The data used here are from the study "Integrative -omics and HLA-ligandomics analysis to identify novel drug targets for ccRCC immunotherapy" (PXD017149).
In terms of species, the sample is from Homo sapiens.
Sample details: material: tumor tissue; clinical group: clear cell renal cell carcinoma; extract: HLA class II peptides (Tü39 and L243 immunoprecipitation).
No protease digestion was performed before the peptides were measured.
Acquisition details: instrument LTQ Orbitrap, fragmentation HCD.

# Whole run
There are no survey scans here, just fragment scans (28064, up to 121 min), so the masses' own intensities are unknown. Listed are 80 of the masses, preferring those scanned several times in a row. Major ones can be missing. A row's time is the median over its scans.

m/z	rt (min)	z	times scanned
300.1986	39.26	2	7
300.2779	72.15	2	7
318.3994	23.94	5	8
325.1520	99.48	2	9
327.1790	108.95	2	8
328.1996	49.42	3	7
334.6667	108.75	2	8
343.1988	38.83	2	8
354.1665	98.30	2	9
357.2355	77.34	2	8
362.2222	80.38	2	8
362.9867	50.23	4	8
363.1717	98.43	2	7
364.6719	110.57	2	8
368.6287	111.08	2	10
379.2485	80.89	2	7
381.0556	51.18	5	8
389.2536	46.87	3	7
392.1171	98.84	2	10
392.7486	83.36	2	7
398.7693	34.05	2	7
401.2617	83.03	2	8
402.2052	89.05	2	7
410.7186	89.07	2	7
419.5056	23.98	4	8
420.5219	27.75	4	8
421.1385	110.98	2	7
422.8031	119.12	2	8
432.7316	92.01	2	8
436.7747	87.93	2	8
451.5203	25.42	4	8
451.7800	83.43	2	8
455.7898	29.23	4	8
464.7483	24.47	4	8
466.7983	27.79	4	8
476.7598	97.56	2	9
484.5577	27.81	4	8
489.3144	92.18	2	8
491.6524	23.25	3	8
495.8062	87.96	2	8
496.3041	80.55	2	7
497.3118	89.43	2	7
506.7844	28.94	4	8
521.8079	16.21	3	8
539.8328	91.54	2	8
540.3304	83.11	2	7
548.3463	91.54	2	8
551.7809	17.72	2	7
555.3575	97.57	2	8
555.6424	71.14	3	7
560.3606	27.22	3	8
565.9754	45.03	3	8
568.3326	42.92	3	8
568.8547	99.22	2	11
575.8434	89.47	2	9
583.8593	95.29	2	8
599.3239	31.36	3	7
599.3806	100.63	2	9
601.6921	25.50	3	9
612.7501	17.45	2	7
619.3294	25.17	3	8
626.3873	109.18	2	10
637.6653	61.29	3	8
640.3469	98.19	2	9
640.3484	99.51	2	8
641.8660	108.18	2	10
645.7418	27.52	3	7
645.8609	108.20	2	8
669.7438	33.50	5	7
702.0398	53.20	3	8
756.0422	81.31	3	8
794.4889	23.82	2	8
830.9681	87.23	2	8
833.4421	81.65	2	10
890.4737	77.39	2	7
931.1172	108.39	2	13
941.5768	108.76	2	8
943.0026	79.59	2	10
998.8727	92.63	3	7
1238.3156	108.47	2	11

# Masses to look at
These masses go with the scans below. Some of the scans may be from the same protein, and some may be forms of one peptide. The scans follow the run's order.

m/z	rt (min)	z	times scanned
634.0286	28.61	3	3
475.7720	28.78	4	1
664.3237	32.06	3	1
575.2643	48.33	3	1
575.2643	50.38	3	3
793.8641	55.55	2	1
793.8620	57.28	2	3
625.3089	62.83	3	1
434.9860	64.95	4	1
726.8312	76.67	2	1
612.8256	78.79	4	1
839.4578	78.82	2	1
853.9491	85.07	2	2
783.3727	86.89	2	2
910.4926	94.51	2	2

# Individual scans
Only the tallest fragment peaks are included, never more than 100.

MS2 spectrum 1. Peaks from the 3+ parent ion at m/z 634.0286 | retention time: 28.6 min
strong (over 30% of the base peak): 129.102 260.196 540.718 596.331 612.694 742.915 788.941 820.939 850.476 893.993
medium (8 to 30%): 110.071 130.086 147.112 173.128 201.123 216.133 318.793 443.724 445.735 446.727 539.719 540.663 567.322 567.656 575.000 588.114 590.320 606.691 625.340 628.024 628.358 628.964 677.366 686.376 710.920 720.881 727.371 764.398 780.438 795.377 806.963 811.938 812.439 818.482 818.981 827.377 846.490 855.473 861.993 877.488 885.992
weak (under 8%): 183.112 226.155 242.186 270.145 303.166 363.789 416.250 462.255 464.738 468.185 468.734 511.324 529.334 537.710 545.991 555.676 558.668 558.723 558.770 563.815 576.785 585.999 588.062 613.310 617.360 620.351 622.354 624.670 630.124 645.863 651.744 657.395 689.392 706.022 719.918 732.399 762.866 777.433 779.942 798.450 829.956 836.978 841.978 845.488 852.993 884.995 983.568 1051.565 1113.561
Peak annotations: immonium H at 110.071, y1-H2O at 129.102, y1-NH3 at 130.086, y1 at 147.112, a2 at 173.128, b2-H2O at 183.112, b2 at 201.123, internal SK at 216.133, y2-H2O at 242.186, y2 at 260.196, b3-H2O at 270.145, internal SSK at 303.166, b4 at 416.250, y4 at 462.255, internal HQSD at 468.185, b5-H2O at 511.324, b5 at 529.334, y14(3+) at 567.322, y14(3+) iso1 at 567.656, y5 at 590.320, y15(3+) at 596.331, precursor-CH4SO(3+) at 612.694, y10(2+) at 622.354, precursor-H2O(3+) at 628.024, precursor-NH3(3+) at 628.358, b6 at 657.395, y11-H2O(2+) at 677.366, y11(2+) at 686.376, b12-H2O(2+) at 710.920, b12(2+) at 719.918, y6 at 727.371, y12(2+) at 742.915, y13-NH3(2+) at 798.450, y13(2+) at 806.963, b14-H2O(2+) at 811.938, b14-NH3(2+) at 812.439, y14-CH4SO(2+) at 818.482, y14-CH4SO(2+) iso1 at 818.981, b14(2+) at 820.939, y14-NH3(2+) at 841.978, y14(2+) at 850.476, y7 at 855.473, y15-CH4SO(2+) at 861.993, b15(2+) at 877.488, y15-H2O(2+) at 884.995, y15(2+) at 893.993, y8 at 983.568, y9-NH3 at 1113.561
Top candidate: ISSKLQLM[Oxidation]KKHQSDLK (0.99)
Protein: Hematopoietic progenitor cell antigen CD34 (CD34, P28906)

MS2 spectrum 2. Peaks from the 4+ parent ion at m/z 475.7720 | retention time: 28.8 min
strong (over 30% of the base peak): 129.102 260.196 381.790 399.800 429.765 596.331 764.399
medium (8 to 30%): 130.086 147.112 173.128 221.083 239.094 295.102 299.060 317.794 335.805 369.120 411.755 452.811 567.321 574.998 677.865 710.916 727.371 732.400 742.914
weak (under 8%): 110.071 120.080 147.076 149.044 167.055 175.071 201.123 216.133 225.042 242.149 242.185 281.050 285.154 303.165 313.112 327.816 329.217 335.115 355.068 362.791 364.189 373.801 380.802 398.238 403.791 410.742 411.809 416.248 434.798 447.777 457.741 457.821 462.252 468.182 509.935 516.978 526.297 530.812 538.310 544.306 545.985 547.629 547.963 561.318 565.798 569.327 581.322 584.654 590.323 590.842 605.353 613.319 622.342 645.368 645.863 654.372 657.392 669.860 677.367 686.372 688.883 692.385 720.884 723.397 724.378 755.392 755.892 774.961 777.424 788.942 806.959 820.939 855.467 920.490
The same neutral mass as scan 1, at another charge and at about the same time. Recurring here: scan 1's y6, y7, y10(2+), y11(2+), y12(2+), y13(2+), y14(3+) and y15(3+).
Peak annotations: immonium H at 110.071, y1-H2O at 129.102, y1-NH3 at 130.086, y1 at 147.112, a2 at 173.128, b2 at 201.123, y2-H2O at 242.185, y2 at 260.196, internal SSK-H2O at 285.154, internal SSK at 303.165, internal SKL at 329.217, y6(2+) at 364.189, b4-H2O at 398.238, b4 at 416.248, y4 at 462.252, internal HQSD at 468.182, y13(3+) at 538.310, b14(3+) at 547.629, b14(3+) iso1 at 547.963, y9(2+) at 565.798, y14(3+) at 567.321, y15(3+) at 596.331, y10(2+) at 622.342, y11-CH4SO(2+) at 654.372, b6 at 657.392, y11-H2O(2+) at 677.367, y11-NH3(2+) at 677.865, y11(2+) at 686.372, y12-CH4SO(2+) at 710.916, y6 at 727.371, y12(2+) at 742.914, y13-CH4SO(2+) at 774.961, y13(2+) at 806.959, b14(2+) at 820.939, y7 at 855.467
Top candidate: ISSKLQLM[Oxidation]KKHQSDLK (0.99)
Protein: Hematopoietic progenitor cell antigen CD34 (CD34, P28906)

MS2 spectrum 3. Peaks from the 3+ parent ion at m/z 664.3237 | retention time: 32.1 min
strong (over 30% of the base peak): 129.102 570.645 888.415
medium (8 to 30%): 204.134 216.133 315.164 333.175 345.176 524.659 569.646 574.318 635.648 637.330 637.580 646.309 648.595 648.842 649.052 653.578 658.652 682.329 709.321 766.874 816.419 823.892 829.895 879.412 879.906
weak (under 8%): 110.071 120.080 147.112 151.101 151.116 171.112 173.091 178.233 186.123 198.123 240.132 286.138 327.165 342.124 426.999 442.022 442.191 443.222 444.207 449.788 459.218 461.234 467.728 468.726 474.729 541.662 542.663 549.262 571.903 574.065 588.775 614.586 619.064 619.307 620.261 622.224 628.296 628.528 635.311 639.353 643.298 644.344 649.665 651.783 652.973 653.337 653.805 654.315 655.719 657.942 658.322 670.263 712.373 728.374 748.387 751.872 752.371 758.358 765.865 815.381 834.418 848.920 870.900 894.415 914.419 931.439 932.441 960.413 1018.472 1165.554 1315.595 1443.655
Peak annotations: immonium F at 120.080, y1-H2O at 129.102, y1 at 147.112, b3(2+) at 173.091, y2-H2O at 186.123, b2-H2O at 198.123, y2 at 204.134, b2 at 216.133, y3-H2O at 315.164, b3-H2O at 327.165, y3 at 333.175, b3 at 345.176, b4-NH3 at 442.191, y4-H2O at 443.222, y4-NH3 at 444.207, b4 at 459.218, y4 at 461.234, y5 at 574.318, y16(3+) at 635.311, y16(3+) iso1 at 635.648, precursor-H2O(3+) at 658.322, precursor-NH3(3+) at 658.652, b12(2+) at 709.321, b6 at 712.373, y13-NH3(2+) at 758.358, b13(2+) at 765.865, y13(2+) at 766.874, y14-NH3(2+) at 815.381, y7 at 816.419, y14(2+) at 823.892, b14(2+) at 829.895, y15-H2O(2+) at 879.412, y15-NH3(2+) at 879.906, y15(2+) at 888.415, b15(2+) at 894.415, y8-NH3 at 914.419, y8 at 931.439, y8 iso1 at 932.441, y9 at 1018.472
Top candidate: SKENPRNFSDNQLQEGK (0.99)
Protein: Transgelin-2 (TAGLN2, P37802)

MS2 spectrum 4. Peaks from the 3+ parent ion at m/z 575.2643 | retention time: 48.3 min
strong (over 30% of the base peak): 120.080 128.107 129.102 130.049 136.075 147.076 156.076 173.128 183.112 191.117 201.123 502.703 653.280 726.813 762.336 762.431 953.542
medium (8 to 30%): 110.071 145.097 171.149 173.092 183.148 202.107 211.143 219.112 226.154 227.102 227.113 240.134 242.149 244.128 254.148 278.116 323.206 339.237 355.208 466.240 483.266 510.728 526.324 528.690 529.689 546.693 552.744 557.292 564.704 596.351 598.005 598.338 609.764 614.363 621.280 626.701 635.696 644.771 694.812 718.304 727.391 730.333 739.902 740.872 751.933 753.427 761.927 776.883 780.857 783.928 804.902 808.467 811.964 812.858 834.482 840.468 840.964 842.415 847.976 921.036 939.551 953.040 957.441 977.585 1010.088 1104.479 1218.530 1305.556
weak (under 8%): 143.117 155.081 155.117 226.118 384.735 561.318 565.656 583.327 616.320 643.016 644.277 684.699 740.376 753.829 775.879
Peak annotations: immonium H at 110.071, immonium F at 120.080, y1 at 156.076, a2 at 173.128, b2-H2O at 183.112, b2 at 201.123, y2 at 227.113, b3-H2O at 254.148, y3 at 355.208, y4-NH3 at 466.240, y4 at 483.266, y9(2+) at 552.744, y5 at 596.351, y10(2+) at 609.764, y11-CH4SO(2+) at 621.280, y11-H2O(2+) at 644.277, y11-NH3(2+) at 644.771, y11(2+) at 653.280, y12-CH4SO(2+) at 694.812, y12-NH3(2+) at 718.304, y12(2+) at 726.813, y6 at 727.391, y13-CH4SO(2+) at 730.333, y13(2+) at 762.336, y14-CH4SO(2+) at 780.857, y14(2+) at 812.858, y7 at 842.415, y8 at 957.441, y9 at 1104.479, y10 at 1218.530, y11 at 1305.556
Top candidate: VTAFSNM[Oxidation]DDMLQKAH (0.99)
Protein: Collagen alpha-1(XV) chain (COL15A1, P39059)

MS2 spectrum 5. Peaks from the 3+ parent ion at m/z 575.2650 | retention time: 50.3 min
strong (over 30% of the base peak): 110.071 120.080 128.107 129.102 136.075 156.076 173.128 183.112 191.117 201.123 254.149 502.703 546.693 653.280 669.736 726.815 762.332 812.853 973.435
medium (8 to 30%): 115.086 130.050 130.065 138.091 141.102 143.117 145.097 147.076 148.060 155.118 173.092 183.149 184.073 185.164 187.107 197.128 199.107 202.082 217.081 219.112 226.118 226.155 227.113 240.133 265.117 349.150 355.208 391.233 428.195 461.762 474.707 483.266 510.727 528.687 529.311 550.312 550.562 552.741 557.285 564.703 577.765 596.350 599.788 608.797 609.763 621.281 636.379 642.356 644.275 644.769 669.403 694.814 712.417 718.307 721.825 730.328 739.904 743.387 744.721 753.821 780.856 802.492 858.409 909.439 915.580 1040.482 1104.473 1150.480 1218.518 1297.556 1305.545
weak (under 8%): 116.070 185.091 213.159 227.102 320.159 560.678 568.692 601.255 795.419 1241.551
The same precursor as scan 4, but 2 min later. A modification may sit on another residue here, which would move the fragments between the two sites. Recurring here: scan 4's y9(2+), y10, y10(2+), y11, y11(2+), y12(2+), y13(2+) and y14(2+).
Peak annotations: immonium H at 110.071, immonium F at 120.080, internal TA-CO at 145.097, y1 at 156.076, internal TA at 173.092, a2 at 173.128, b2-H2O at 183.112, internal SN-H2O at 184.073, internal AF-CO at 191.117, b2 at 201.123, internal SN at 202.082, internal AF at 219.112, y2 at 227.113, b3-H2O at 254.149, internal TAF at 320.159, internal FSN at 349.150, y3 at 355.208, y4 at 483.266, y9(2+) at 552.741, y10-CH4SO(2+) at 577.765, y5 at 596.350, y10-NH3(2+) at 601.255, y10(2+) at 609.763, y11-CH4SO(2+) at 621.281, y11-H2O(2+) at 644.275, y11-NH3(2+) at 644.769, y11(2+) at 653.280, y12-CH4SO(2+) at 694.814, y12-NH3(2+) at 718.307, y12(2+) at 726.815, y13-CH4SO(2+) at 730.328, y6 at 743.387, y13-NH3(2+) at 753.821, y13(2+) at 762.332, y14-CH4SO(2+) at 780.856, y14(2+) at 812.853, y7 at 858.409, y8-CH4SO at 909.439, y8 at 973.435, y9-CH4SO at 1040.482, y9 at 1104.473, y10 at 1218.518, y11-CH4SO at 1241.551, y11 at 1305.545
Top candidate: VTAFSNMDDM[Oxidation]LQKAH (0.99)
Protein: Collagen alpha-1(XV) chain (COL15A1, P39059)

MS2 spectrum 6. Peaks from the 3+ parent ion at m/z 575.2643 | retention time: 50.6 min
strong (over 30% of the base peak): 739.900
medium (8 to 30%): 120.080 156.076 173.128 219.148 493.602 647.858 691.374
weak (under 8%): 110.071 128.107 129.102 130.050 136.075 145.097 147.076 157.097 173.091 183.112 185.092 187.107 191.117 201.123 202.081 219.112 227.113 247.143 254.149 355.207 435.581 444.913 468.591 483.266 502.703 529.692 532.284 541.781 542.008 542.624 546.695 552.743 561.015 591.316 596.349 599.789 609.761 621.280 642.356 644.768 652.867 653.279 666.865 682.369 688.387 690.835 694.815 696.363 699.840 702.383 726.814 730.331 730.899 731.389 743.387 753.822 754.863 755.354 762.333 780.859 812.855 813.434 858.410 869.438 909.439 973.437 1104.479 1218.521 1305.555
The same precursor as scan 4, but 2 min later. A modification may sit on another residue here, which would move the fragments between the two sites. The peaks in common include that scan's y9(2+), y10, y10(2+), y11, y11(2+), y12(2+), y13(2+) and y14(2+).
Peak annotations: immonium H at 110.071, immonium F at 120.080, y1 at 156.076, a2 at 173.128, b2-H2O at 183.112, b2 at 201.123, y2 at 227.113, b3-H2O at 254.149, y3 at 355.207, y4 at 483.266, y9(2+) at 552.743, y5 at 596.349, y10(2+) at 609.761, y11-CH4SO(2+) at 621.280, y11-NH3(2+) at 644.768, y11(2+) at 653.279, y12-CH4SO(2+) at 694.815, y12(2+) at 726.814, y13-CH4SO(2+) at 730.331, y6 at 743.387, y13-NH3(2+) at 753.822, y13(2+) at 762.333, y14-CH4SO(2+) at 780.859, y14(2+) at 812.855, y7 at 858.410, y8-CH4SO at 909.439, y8 at 973.437, y9 at 1104.479, y10 at 1218.521, y11 at 1305.555
Top candidate: VTAFSNMDDM[Oxidation]LQKAH (0.99)
Protein: Collagen alpha-1(XV) chain (COL15A1, P39059)

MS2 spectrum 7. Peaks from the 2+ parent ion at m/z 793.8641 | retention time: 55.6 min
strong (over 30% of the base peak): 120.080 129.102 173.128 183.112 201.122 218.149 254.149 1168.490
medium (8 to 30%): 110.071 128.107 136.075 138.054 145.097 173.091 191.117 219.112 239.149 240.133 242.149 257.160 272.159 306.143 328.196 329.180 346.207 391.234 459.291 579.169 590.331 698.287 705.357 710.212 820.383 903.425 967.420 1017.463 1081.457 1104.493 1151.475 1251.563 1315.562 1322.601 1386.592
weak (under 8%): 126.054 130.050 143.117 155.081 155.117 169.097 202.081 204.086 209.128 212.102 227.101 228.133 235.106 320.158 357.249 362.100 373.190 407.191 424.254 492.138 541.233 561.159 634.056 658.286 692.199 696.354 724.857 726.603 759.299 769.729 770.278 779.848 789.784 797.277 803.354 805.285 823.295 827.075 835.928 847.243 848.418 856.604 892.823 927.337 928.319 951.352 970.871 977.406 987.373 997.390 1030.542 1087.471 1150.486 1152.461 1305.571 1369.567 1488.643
Against scan 4, the neutral mass is about 137.06 Da lighter. Recurring here: that scan's b2. Shifted by that mass: scan 4's y3 to 218.149 (y2 here), y4 to 346.207 (y3 here), y5 to 459.291 (y4 here), y6 to 590.331 (y5 here), y7 to 705.357 (y6 here).
Peak annotations: immonium F at 120.080, internal TA-CO at 145.097, internal TA-H2O at 155.081, internal TA at 173.091, a2 at 173.128, b2-H2O at 183.112, internal AF-CO at 191.117, b2 at 201.122, internal SN at 202.081, y2 at 218.149, internal AF at 219.112, internal FS at 235.106, internal LQ at 242.149, b3-H2O at 254.149, internal QK at 257.160, b3 at 272.159, internal AFS at 306.143, internal TAF at 320.158, y3-H2O at 328.196, y3-NH3 at 329.180, y3 at 346.207, internal DDM at 362.100, internal MLQ at 373.190, internal TAFS at 407.191, y4 at 459.291, internal NM[Oxidation]DD at 492.138, y9(2+) at 541.233, y5 at 590.331, y11(2+) at 658.286, y6 at 705.357, y7-NH3 at 803.354, y7 at 820.383, y8-CH4SO at 903.425, y8 at 967.420, b9 at 997.390, y9-CH4SO at 1017.463, y9 at 1081.457, y10-CH4SO at 1104.493, y10-H2O at 1150.486, y10-NH3 at 1151.475, y10 at 1168.490, y11-CH4SO at 1251.563, b12-CH4SO at 1305.571, y11 at 1315.562, y12-CH4SO at 1322.601, b12 at 1369.567, y12 at 1386.592
Top candidate: VTAFSNM[Oxidation]DDMLQKA (0.99)
Protein: Collagen alpha-1(XV) chain (COL15A1, P39059)

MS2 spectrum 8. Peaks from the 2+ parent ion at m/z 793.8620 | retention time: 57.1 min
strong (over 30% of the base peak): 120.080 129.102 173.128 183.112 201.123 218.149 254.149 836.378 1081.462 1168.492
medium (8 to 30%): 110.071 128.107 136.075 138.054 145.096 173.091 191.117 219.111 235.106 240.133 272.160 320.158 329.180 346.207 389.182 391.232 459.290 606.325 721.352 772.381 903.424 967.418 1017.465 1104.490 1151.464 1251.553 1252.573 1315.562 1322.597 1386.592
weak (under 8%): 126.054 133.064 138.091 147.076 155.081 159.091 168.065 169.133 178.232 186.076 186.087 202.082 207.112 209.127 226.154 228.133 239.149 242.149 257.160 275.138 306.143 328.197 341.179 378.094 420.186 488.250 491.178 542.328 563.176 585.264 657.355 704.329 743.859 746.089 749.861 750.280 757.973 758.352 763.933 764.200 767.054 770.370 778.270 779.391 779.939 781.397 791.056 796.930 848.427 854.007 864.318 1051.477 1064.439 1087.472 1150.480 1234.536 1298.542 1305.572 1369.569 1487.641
Same precursor as scan 7, but 2 min later. A modification may sit on another residue here, which would move the fragments between the two sites. Shared peaks include scan 7's y2, y3, y4, y8, y9, y10, y11 and y12.
Peak annotations: immonium F at 120.080, internal TA-CO at 145.096, internal TA-H2O at 155.081, internal TA at 173.091, a2 at 173.128, b2-H2O at 183.112, internal AF-CO at 191.117, b2 at 201.123, internal SN at 202.082, internal FS-CO at 207.112, y2 at 218.149, internal AF at 219.111, internal FS at 235.106, internal LQ at 242.149, b3-H2O at 254.149, internal QK at 257.160, b3 at 272.160, internal AFS at 306.143, internal TAF at 320.158, y3-H2O at 328.197, y3-NH3 at 329.180, y3 at 346.207, internal DDM[Oxidation] at 378.094, internal M[Oxidation]LQ at 389.182, internal AFSN at 420.186, y4 at 459.290, b5-H2O at 488.250, internal DDM[Oxidation]L at 491.178, y5-CH4SO at 542.328, y5 at 606.325, y6-CH4SO at 657.355, y6-NH3 at 704.329, y6 at 721.352, y7-CH4SO at 772.381, y7 at 836.378, y8-CH4SO at 903.424, y8 at 967.418, y9-CH4SO at 1017.465, y9-NH3 at 1064.439, y9 at 1081.462, y10-CH4SO at 1104.490, y10-H2O at 1150.480, y10-NH3 at 1151.464, y10 at 1168.492, y11-NH3 at 1298.542, b12-CH4SO at 1305.572, y11 at 1315.562, y12-CH4SO at 1322.597, b12 at 1369.569, y12 at 1386.592, y13 at 1487.641
Top candidate: VTAFSNMDDM[Oxidation]LQKA (0.99)
Protein: Collagen alpha-1(XV) chain (COL15A1, P39059)

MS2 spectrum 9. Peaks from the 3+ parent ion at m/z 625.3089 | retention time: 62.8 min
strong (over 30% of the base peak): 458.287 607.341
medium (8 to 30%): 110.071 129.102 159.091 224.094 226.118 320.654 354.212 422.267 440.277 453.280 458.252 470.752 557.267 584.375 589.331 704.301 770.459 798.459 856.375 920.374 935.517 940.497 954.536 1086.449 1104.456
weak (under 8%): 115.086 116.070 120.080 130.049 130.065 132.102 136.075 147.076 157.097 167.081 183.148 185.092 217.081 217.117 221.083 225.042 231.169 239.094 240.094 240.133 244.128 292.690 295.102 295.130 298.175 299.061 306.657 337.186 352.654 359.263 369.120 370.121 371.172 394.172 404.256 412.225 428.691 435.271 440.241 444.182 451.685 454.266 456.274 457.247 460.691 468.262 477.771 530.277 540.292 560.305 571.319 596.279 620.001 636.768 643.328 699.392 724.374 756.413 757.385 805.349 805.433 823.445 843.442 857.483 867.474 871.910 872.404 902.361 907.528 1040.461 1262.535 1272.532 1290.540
Peak annotations: y1 at 132.102, immonium W at 159.091, y2 at 231.169, y5(2+) at 292.690, b6(2+) at 352.654, internal PQK at 354.212, y3 at 359.263, internal PSW at 371.172, b7-H2O(2+) at 394.172, b4 at 444.182, b8-H2O(2+) at 451.685, internal PQKV at 453.280, b8(2+) at 460.691, y8(2+) at 477.771, internal WPQK at 540.292, b5 at 557.267, y5 at 584.375, internal PSWPQ at 596.279, b11-H2O(2+) at 636.768, b6 at 704.301, internal PSWPQK at 724.374, y6 at 770.459, b7 at 805.349, b8-CH4SO at 856.375, y7 at 857.483, b15(2+) at 871.910, b15(2+) iso1 at 872.404, b8-H2O at 902.361, b8 at 920.374, y8 at 954.536, b10-CH4SO at 1040.461, b10-H2O at 1086.449, b10 at 1104.456, a11 at 1262.535, b11-H2O at 1272.532, b11 at 1290.540
Top candidate: DGRDIM[Oxidation]TDPSWPQKVI (0.99)
Protein: Collagen alpha-1(XV) chain (COL15A1, P39059)

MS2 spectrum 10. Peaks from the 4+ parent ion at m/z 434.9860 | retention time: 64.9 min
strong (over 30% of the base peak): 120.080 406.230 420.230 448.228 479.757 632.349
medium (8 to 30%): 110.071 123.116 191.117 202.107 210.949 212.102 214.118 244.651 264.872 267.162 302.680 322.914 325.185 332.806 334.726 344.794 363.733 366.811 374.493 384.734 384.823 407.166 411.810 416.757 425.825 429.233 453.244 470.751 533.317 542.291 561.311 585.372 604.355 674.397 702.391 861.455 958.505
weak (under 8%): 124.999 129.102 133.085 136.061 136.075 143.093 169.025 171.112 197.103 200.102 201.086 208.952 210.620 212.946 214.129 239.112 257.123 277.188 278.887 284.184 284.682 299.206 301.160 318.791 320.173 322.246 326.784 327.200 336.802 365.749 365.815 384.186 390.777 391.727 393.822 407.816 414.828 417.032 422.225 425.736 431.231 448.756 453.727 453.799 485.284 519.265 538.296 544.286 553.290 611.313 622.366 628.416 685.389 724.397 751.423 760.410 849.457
Peak annotations: immonium H at 110.071, immonium F at 120.080, immonium Y at 136.075, b2-NH3 at 197.103, b2 at 214.129, y2-H2O at 239.112, y2 at 257.123, b3 at 301.160, y8(3+) at 320.173, a4 at 420.230, y7-H2O(2+) at 422.225, y7(2+) at 431.231, b4 at 448.228, y8-H2O(2+) at 470.751, y8(2+) at 479.757, a5 at 533.317, b5-NH3 at 544.286, y9(2+) at 553.290, b5 at 561.311, a6 at 604.355, b6 at 632.349, internal PTLRAY at 702.391, y6 at 760.410, y7 at 861.455, y8 at 958.505
Top candidate: GRSFLAFPTLRAYHT (0.99)
Protein: Agrin (AGRN, O00468)

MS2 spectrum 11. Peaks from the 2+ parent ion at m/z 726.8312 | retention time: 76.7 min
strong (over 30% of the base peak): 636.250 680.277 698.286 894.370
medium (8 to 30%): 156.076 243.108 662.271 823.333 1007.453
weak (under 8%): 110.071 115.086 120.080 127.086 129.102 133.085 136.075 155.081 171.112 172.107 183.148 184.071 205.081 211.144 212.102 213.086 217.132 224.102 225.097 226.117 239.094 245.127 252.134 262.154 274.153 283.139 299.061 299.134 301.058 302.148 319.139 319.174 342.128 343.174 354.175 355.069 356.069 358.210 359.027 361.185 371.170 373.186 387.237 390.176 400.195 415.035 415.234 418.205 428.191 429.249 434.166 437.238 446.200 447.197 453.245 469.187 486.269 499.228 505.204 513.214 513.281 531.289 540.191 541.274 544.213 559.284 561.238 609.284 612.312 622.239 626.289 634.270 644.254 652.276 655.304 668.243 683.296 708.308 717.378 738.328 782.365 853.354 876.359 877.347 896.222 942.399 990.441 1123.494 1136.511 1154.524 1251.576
Peak annotations: immonium H at 110.071, immonium F at 120.080, y1 at 156.076, b3-H2O at 184.071, y2-H2O at 225.097, y2 at 243.108, b4 at 299.134, internal GPF at 302.148, internal FNG at 319.139, internal PFL at 358.210, y3 at 390.176, internal GPFL at 415.234, a5 at 418.205, b5-H2O at 428.191, internal PFLA at 429.249, internal DFNG at 434.166, b5 at 446.200, y4 at 447.197, a6 at 531.289, b6-H2O at 541.274, y5-NH3 at 544.213, b6 at 559.284, y5 at 561.238, b7-H2O at 612.312, y11(2+) at 626.289, y6 at 708.308, y7 at 823.333, y8-H2O at 876.359, y8-NH3 at 877.347, y8 at 894.370, y9 at 1007.453, y10-H2O at 1136.511, y10 at 1154.524, y11 at 1251.576
Top candidate: GSGPFLADFNGFSH (0.99)
Protein: Agrin (AGRN, O00468)

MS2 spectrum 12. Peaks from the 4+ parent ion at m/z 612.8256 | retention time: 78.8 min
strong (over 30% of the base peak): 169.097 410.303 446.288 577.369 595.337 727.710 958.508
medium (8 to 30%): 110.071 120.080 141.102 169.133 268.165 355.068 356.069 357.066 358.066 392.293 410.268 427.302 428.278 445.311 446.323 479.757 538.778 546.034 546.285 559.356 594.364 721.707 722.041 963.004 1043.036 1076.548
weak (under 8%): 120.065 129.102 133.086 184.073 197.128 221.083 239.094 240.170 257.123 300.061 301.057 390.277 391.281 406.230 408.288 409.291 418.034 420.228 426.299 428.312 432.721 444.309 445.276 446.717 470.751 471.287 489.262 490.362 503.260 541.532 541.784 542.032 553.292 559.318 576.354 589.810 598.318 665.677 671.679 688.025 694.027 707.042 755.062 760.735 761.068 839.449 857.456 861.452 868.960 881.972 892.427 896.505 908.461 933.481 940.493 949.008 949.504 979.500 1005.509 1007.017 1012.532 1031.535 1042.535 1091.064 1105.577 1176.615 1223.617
Against scan 10, the neutral mass is about 711.36 Da heavier. Shared peaks include that scan's y2, y7, y8, y8(2+) and y9(2+).
Peak annotations: immonium H at 110.071, y1 at 120.065, immonium F at 120.080, a2 at 141.102, b2 at 169.097, a3 at 240.170, y2 at 257.123, b3 at 268.165, y8-H2O(2+) at 470.751, y8(2+) at 479.757, y19(4+) at 546.034, y19(4+) iso1 at 546.285, y9(2+) at 553.292, y17(3+) at 671.679, y19(3+) at 727.710, y20(3+) at 760.735, y20(3+) iso1 at 761.068, y7 at 861.452, y15(2+) at 868.960, b9-NH3 at 908.461, y16(2+) at 933.481, y8-H2O at 940.493, y8 at 958.508, y17(2+) at 1007.017, y18(2+) at 1042.535, y18(2+) iso1 at 1043.036, y19(2+) at 1091.064, y9 at 1105.577, y10 at 1176.615
Top candidate: APVPAFEGRSFLAFPTLRAYHT (0.99)
Protein: Agrin (AGRN, O00468)

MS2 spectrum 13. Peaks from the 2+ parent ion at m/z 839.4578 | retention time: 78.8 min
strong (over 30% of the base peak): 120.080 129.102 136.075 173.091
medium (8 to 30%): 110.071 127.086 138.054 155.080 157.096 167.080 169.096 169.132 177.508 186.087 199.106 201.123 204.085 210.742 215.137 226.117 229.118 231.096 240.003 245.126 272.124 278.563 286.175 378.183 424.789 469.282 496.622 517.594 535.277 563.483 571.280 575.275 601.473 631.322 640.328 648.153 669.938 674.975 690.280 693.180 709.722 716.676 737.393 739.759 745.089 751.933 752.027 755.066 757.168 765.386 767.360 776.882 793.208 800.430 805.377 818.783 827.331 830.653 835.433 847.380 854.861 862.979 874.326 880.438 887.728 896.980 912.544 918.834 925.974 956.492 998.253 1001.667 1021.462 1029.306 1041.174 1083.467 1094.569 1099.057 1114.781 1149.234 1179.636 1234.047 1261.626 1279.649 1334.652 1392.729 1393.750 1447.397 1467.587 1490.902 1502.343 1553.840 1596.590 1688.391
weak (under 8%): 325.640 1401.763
Peak annotations: immonium Y at 136.075, y2-H2O at 155.080, y2 at 173.091, b3-H2O at 272.124, y3 at 286.175, b12-H2O(2+) at 631.322, b12(2+) at 640.328, b7 at 767.360, b8 at 880.438, b10 at 1094.569, b12-H2O at 1261.626, b12 at 1279.649, b13 at 1392.729
Top candidate: TSTYDKAITLQGLIPG (0.90)
Protein: Receptor-type tyrosine-protein phosphatase eta (PTPRJ, Q12913)

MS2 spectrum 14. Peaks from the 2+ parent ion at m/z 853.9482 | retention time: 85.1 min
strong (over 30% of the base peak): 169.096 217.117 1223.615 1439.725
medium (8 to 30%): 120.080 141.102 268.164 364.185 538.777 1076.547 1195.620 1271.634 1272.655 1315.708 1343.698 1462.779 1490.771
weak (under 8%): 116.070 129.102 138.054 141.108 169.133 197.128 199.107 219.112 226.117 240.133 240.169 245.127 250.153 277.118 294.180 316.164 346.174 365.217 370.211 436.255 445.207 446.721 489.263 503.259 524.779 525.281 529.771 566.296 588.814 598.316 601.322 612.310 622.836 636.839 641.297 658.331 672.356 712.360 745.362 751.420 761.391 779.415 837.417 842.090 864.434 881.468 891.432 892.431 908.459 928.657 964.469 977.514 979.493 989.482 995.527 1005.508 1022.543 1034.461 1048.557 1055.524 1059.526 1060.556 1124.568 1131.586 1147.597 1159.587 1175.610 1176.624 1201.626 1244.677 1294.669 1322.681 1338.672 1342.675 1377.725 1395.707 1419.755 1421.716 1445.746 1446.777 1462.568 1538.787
Compared with scan 12, the neutral mass is about 741.39 Da lighter. Recurring here: that scan's b2 and b3. Moved by the same mass: that scan's y8 to 217.117 (y2 here), y9 to 364.185 (y3 here).
Peak annotations: immonium F at 120.080, a2 at 141.102, b2 at 169.096, internal PV-CO at 169.133, internal PV at 197.128, y2-H2O at 199.107, y2 at 217.117, internal AF at 219.112, a3 at 240.169, internal FP at 245.127, b3-H2O at 250.153, b3 at 268.164, internal FE at 277.118, internal PVP at 294.180, internal PAF at 316.164, y3-H2O at 346.174, y3 at 364.185, b4 at 365.217, b5 at 436.255, internal PAFE at 445.207, y9-H2O(2+) at 489.263, b12(2+) at 636.839, internal PAFEGR at 658.331, b13(2+) at 672.356, b7 at 712.360, y14-NH3(2+) at 761.391, b9-NH3 at 908.459, y9-H2O at 977.514, y9 at 995.527, y10 at 1124.568, a11 at 1131.586, b11 at 1159.587, y11 at 1271.634, a13 at 1315.708, y12 at 1342.675, b13 at 1343.698, y13-H2O at 1421.716, y13 at 1439.725, a14 at 1462.779, b14 at 1490.771, y14 at 1538.787
Top candidate: APVPAFEGRSFLAFPT (0.99)
Protein: Agrin (AGRN, O00468)

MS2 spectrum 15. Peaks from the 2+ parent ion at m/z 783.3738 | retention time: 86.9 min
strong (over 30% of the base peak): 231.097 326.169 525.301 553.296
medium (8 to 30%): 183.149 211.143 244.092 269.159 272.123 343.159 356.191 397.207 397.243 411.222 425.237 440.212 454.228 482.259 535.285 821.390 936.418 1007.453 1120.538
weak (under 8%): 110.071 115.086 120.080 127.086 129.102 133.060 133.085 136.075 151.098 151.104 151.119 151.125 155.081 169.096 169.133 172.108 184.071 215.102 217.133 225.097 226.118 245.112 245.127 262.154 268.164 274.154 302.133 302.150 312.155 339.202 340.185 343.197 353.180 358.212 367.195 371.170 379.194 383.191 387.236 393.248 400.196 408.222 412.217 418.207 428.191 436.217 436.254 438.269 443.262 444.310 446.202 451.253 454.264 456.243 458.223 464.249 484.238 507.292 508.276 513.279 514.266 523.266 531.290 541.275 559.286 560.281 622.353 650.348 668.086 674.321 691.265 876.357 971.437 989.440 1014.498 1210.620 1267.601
Compared with scan 11, the neutral mass is about 113.09 Da heavier. Recurring here: scan 11's b5 and b6. Moved by the same mass: scan 11's y1 to 269.159 (y2 here), y2 to 356.191 (y3 here), y4 to 560.281 (y5 here), y5 to 674.321 (y6 here), y6 to 821.390 (y7 here).
Peak annotations: immonium H at 110.071, immonium F at 120.080, b3-H2O at 184.071, y2 at 269.159, y3 at 356.191, a5 at 418.207, b5-H2O at 428.191, b5 at 446.202, a6 at 531.290, b6-H2O at 541.275, b6 at 559.286, y5 at 560.281, y6 at 674.321, y7 at 821.390, y8 at 936.418, b10-NH3 at 989.440, y9 at 1007.453, y10 at 1120.538, y11 at 1267.601
Top candidate: GSGPFLADFNGFSHL (0.99)
Protein: Agrin (AGRN, O00468)

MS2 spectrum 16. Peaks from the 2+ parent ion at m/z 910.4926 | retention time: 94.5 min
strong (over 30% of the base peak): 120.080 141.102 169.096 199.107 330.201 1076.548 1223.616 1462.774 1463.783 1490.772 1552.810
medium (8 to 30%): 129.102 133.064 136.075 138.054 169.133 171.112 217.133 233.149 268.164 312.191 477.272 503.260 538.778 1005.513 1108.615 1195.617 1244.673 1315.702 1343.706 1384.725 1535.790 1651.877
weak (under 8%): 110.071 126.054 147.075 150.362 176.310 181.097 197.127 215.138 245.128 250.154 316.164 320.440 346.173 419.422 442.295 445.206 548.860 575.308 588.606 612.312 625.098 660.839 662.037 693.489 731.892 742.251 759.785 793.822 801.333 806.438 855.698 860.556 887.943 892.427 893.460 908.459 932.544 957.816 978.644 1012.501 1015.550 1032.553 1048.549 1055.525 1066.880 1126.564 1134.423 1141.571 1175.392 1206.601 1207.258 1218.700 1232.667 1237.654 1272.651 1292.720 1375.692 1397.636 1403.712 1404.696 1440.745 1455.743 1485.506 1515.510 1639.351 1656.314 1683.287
Compared with scan 14, this peptide measures about 113.09 Da heavier. Recurring here: scan 14's b2, b3, b13 and b14. Moved by the same mass: that scan's y2 to 330.201 (y3 here), y3 to 477.272 (y4 here), y9 to 1108.615 (y10 here), y10 to 1237.654 (y11 here), y11 to 1384.725 (y12 here).
Peak annotations: immonium F at 120.080, a2 at 141.102, b2 at 169.096, internal PV-CO at 169.133, internal PT-CO at 171.112, internal PT-H2O at 181.097, internal PV at 197.127, internal PT at 199.107, y2-H2O at 215.138, internal FP-CO at 217.133, y2 at 233.149, internal FP at 245.128, b3-H2O at 250.154, b3 at 268.164, y3-H2O at 312.191, internal PAF at 316.164, y3 at 330.201, internal FPT at 346.173, internal PAFE at 445.206, y4 at 477.272, b9-NH3 at 908.459, y10 at 1108.615, b11-H2O at 1141.571, y11 at 1237.654, a13 at 1315.702, b13 at 1343.706, y12 at 1384.725, a14 at 1462.774, a14 iso1 at 1463.783, b14 at 1490.772, y14-NH3 at 1535.790, y14 at 1552.810, y15 at 1651.877
Top candidate: APVPAFEGRSFLAFPTL (0.99)
Protein: Agrin (AGRN, O00468)

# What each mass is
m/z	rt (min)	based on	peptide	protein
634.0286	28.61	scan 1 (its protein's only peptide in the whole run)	ISSKLQLM[Oxidation]KKHQSDLK	CD34 (rests on one peptide)
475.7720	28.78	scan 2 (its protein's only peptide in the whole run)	ISSKLQLM[Oxidation]KKHQSDLK	CD34 (rests on one peptide)
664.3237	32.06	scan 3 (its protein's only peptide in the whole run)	SKENPRNFSDNQLQEGK	TAGLN2 (rests on one peptide)
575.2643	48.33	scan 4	VTAFSNM[Oxidation]DDMLQKAH	COL15A1
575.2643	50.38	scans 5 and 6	VTAFSNMDDM[Oxidation]LQKAH	COL15A1
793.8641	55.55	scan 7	VTAFSNM[Oxidation]DDMLQKA	COL15A1
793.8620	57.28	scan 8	VTAFSNMDDM[Oxidation]LQKA	COL15A1
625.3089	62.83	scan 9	DGRDIM[Oxidation]TDPSWPQKVI	COL15A1
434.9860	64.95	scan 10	GRSFLAFPTLRAYHT	AGRN
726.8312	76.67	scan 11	GSGPFLADFNGFSH	AGRN
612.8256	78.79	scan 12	APVPAFEGRSFLAFPTLRAYHT	AGRN
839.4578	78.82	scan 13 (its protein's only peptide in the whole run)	TSTYDKAITLQGLIPG	PTPRJ (rests on one peptide)
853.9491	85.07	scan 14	APVPAFEGRSFLAFPT	AGRN
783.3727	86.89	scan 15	GSGPFLADFNGFSHL	AGRN
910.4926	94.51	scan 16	APVPAFEGRSFLAFPTL	AGRN

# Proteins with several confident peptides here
- Scans 4, 5, 6, 7, 8 and 9: 3 peptides of Collagen alpha-1(XV) chain (COL15A1, P39059). These scans cover residues 1135-1149 and 1308-1323 of its 1388 residues.
- Scans 10, 11, 12, 14, 15 and 16: 6 peptides of Agrin (AGRN, O00468). These scans cover residues 1372-1393 and 1632-1646 of its 2068 residues.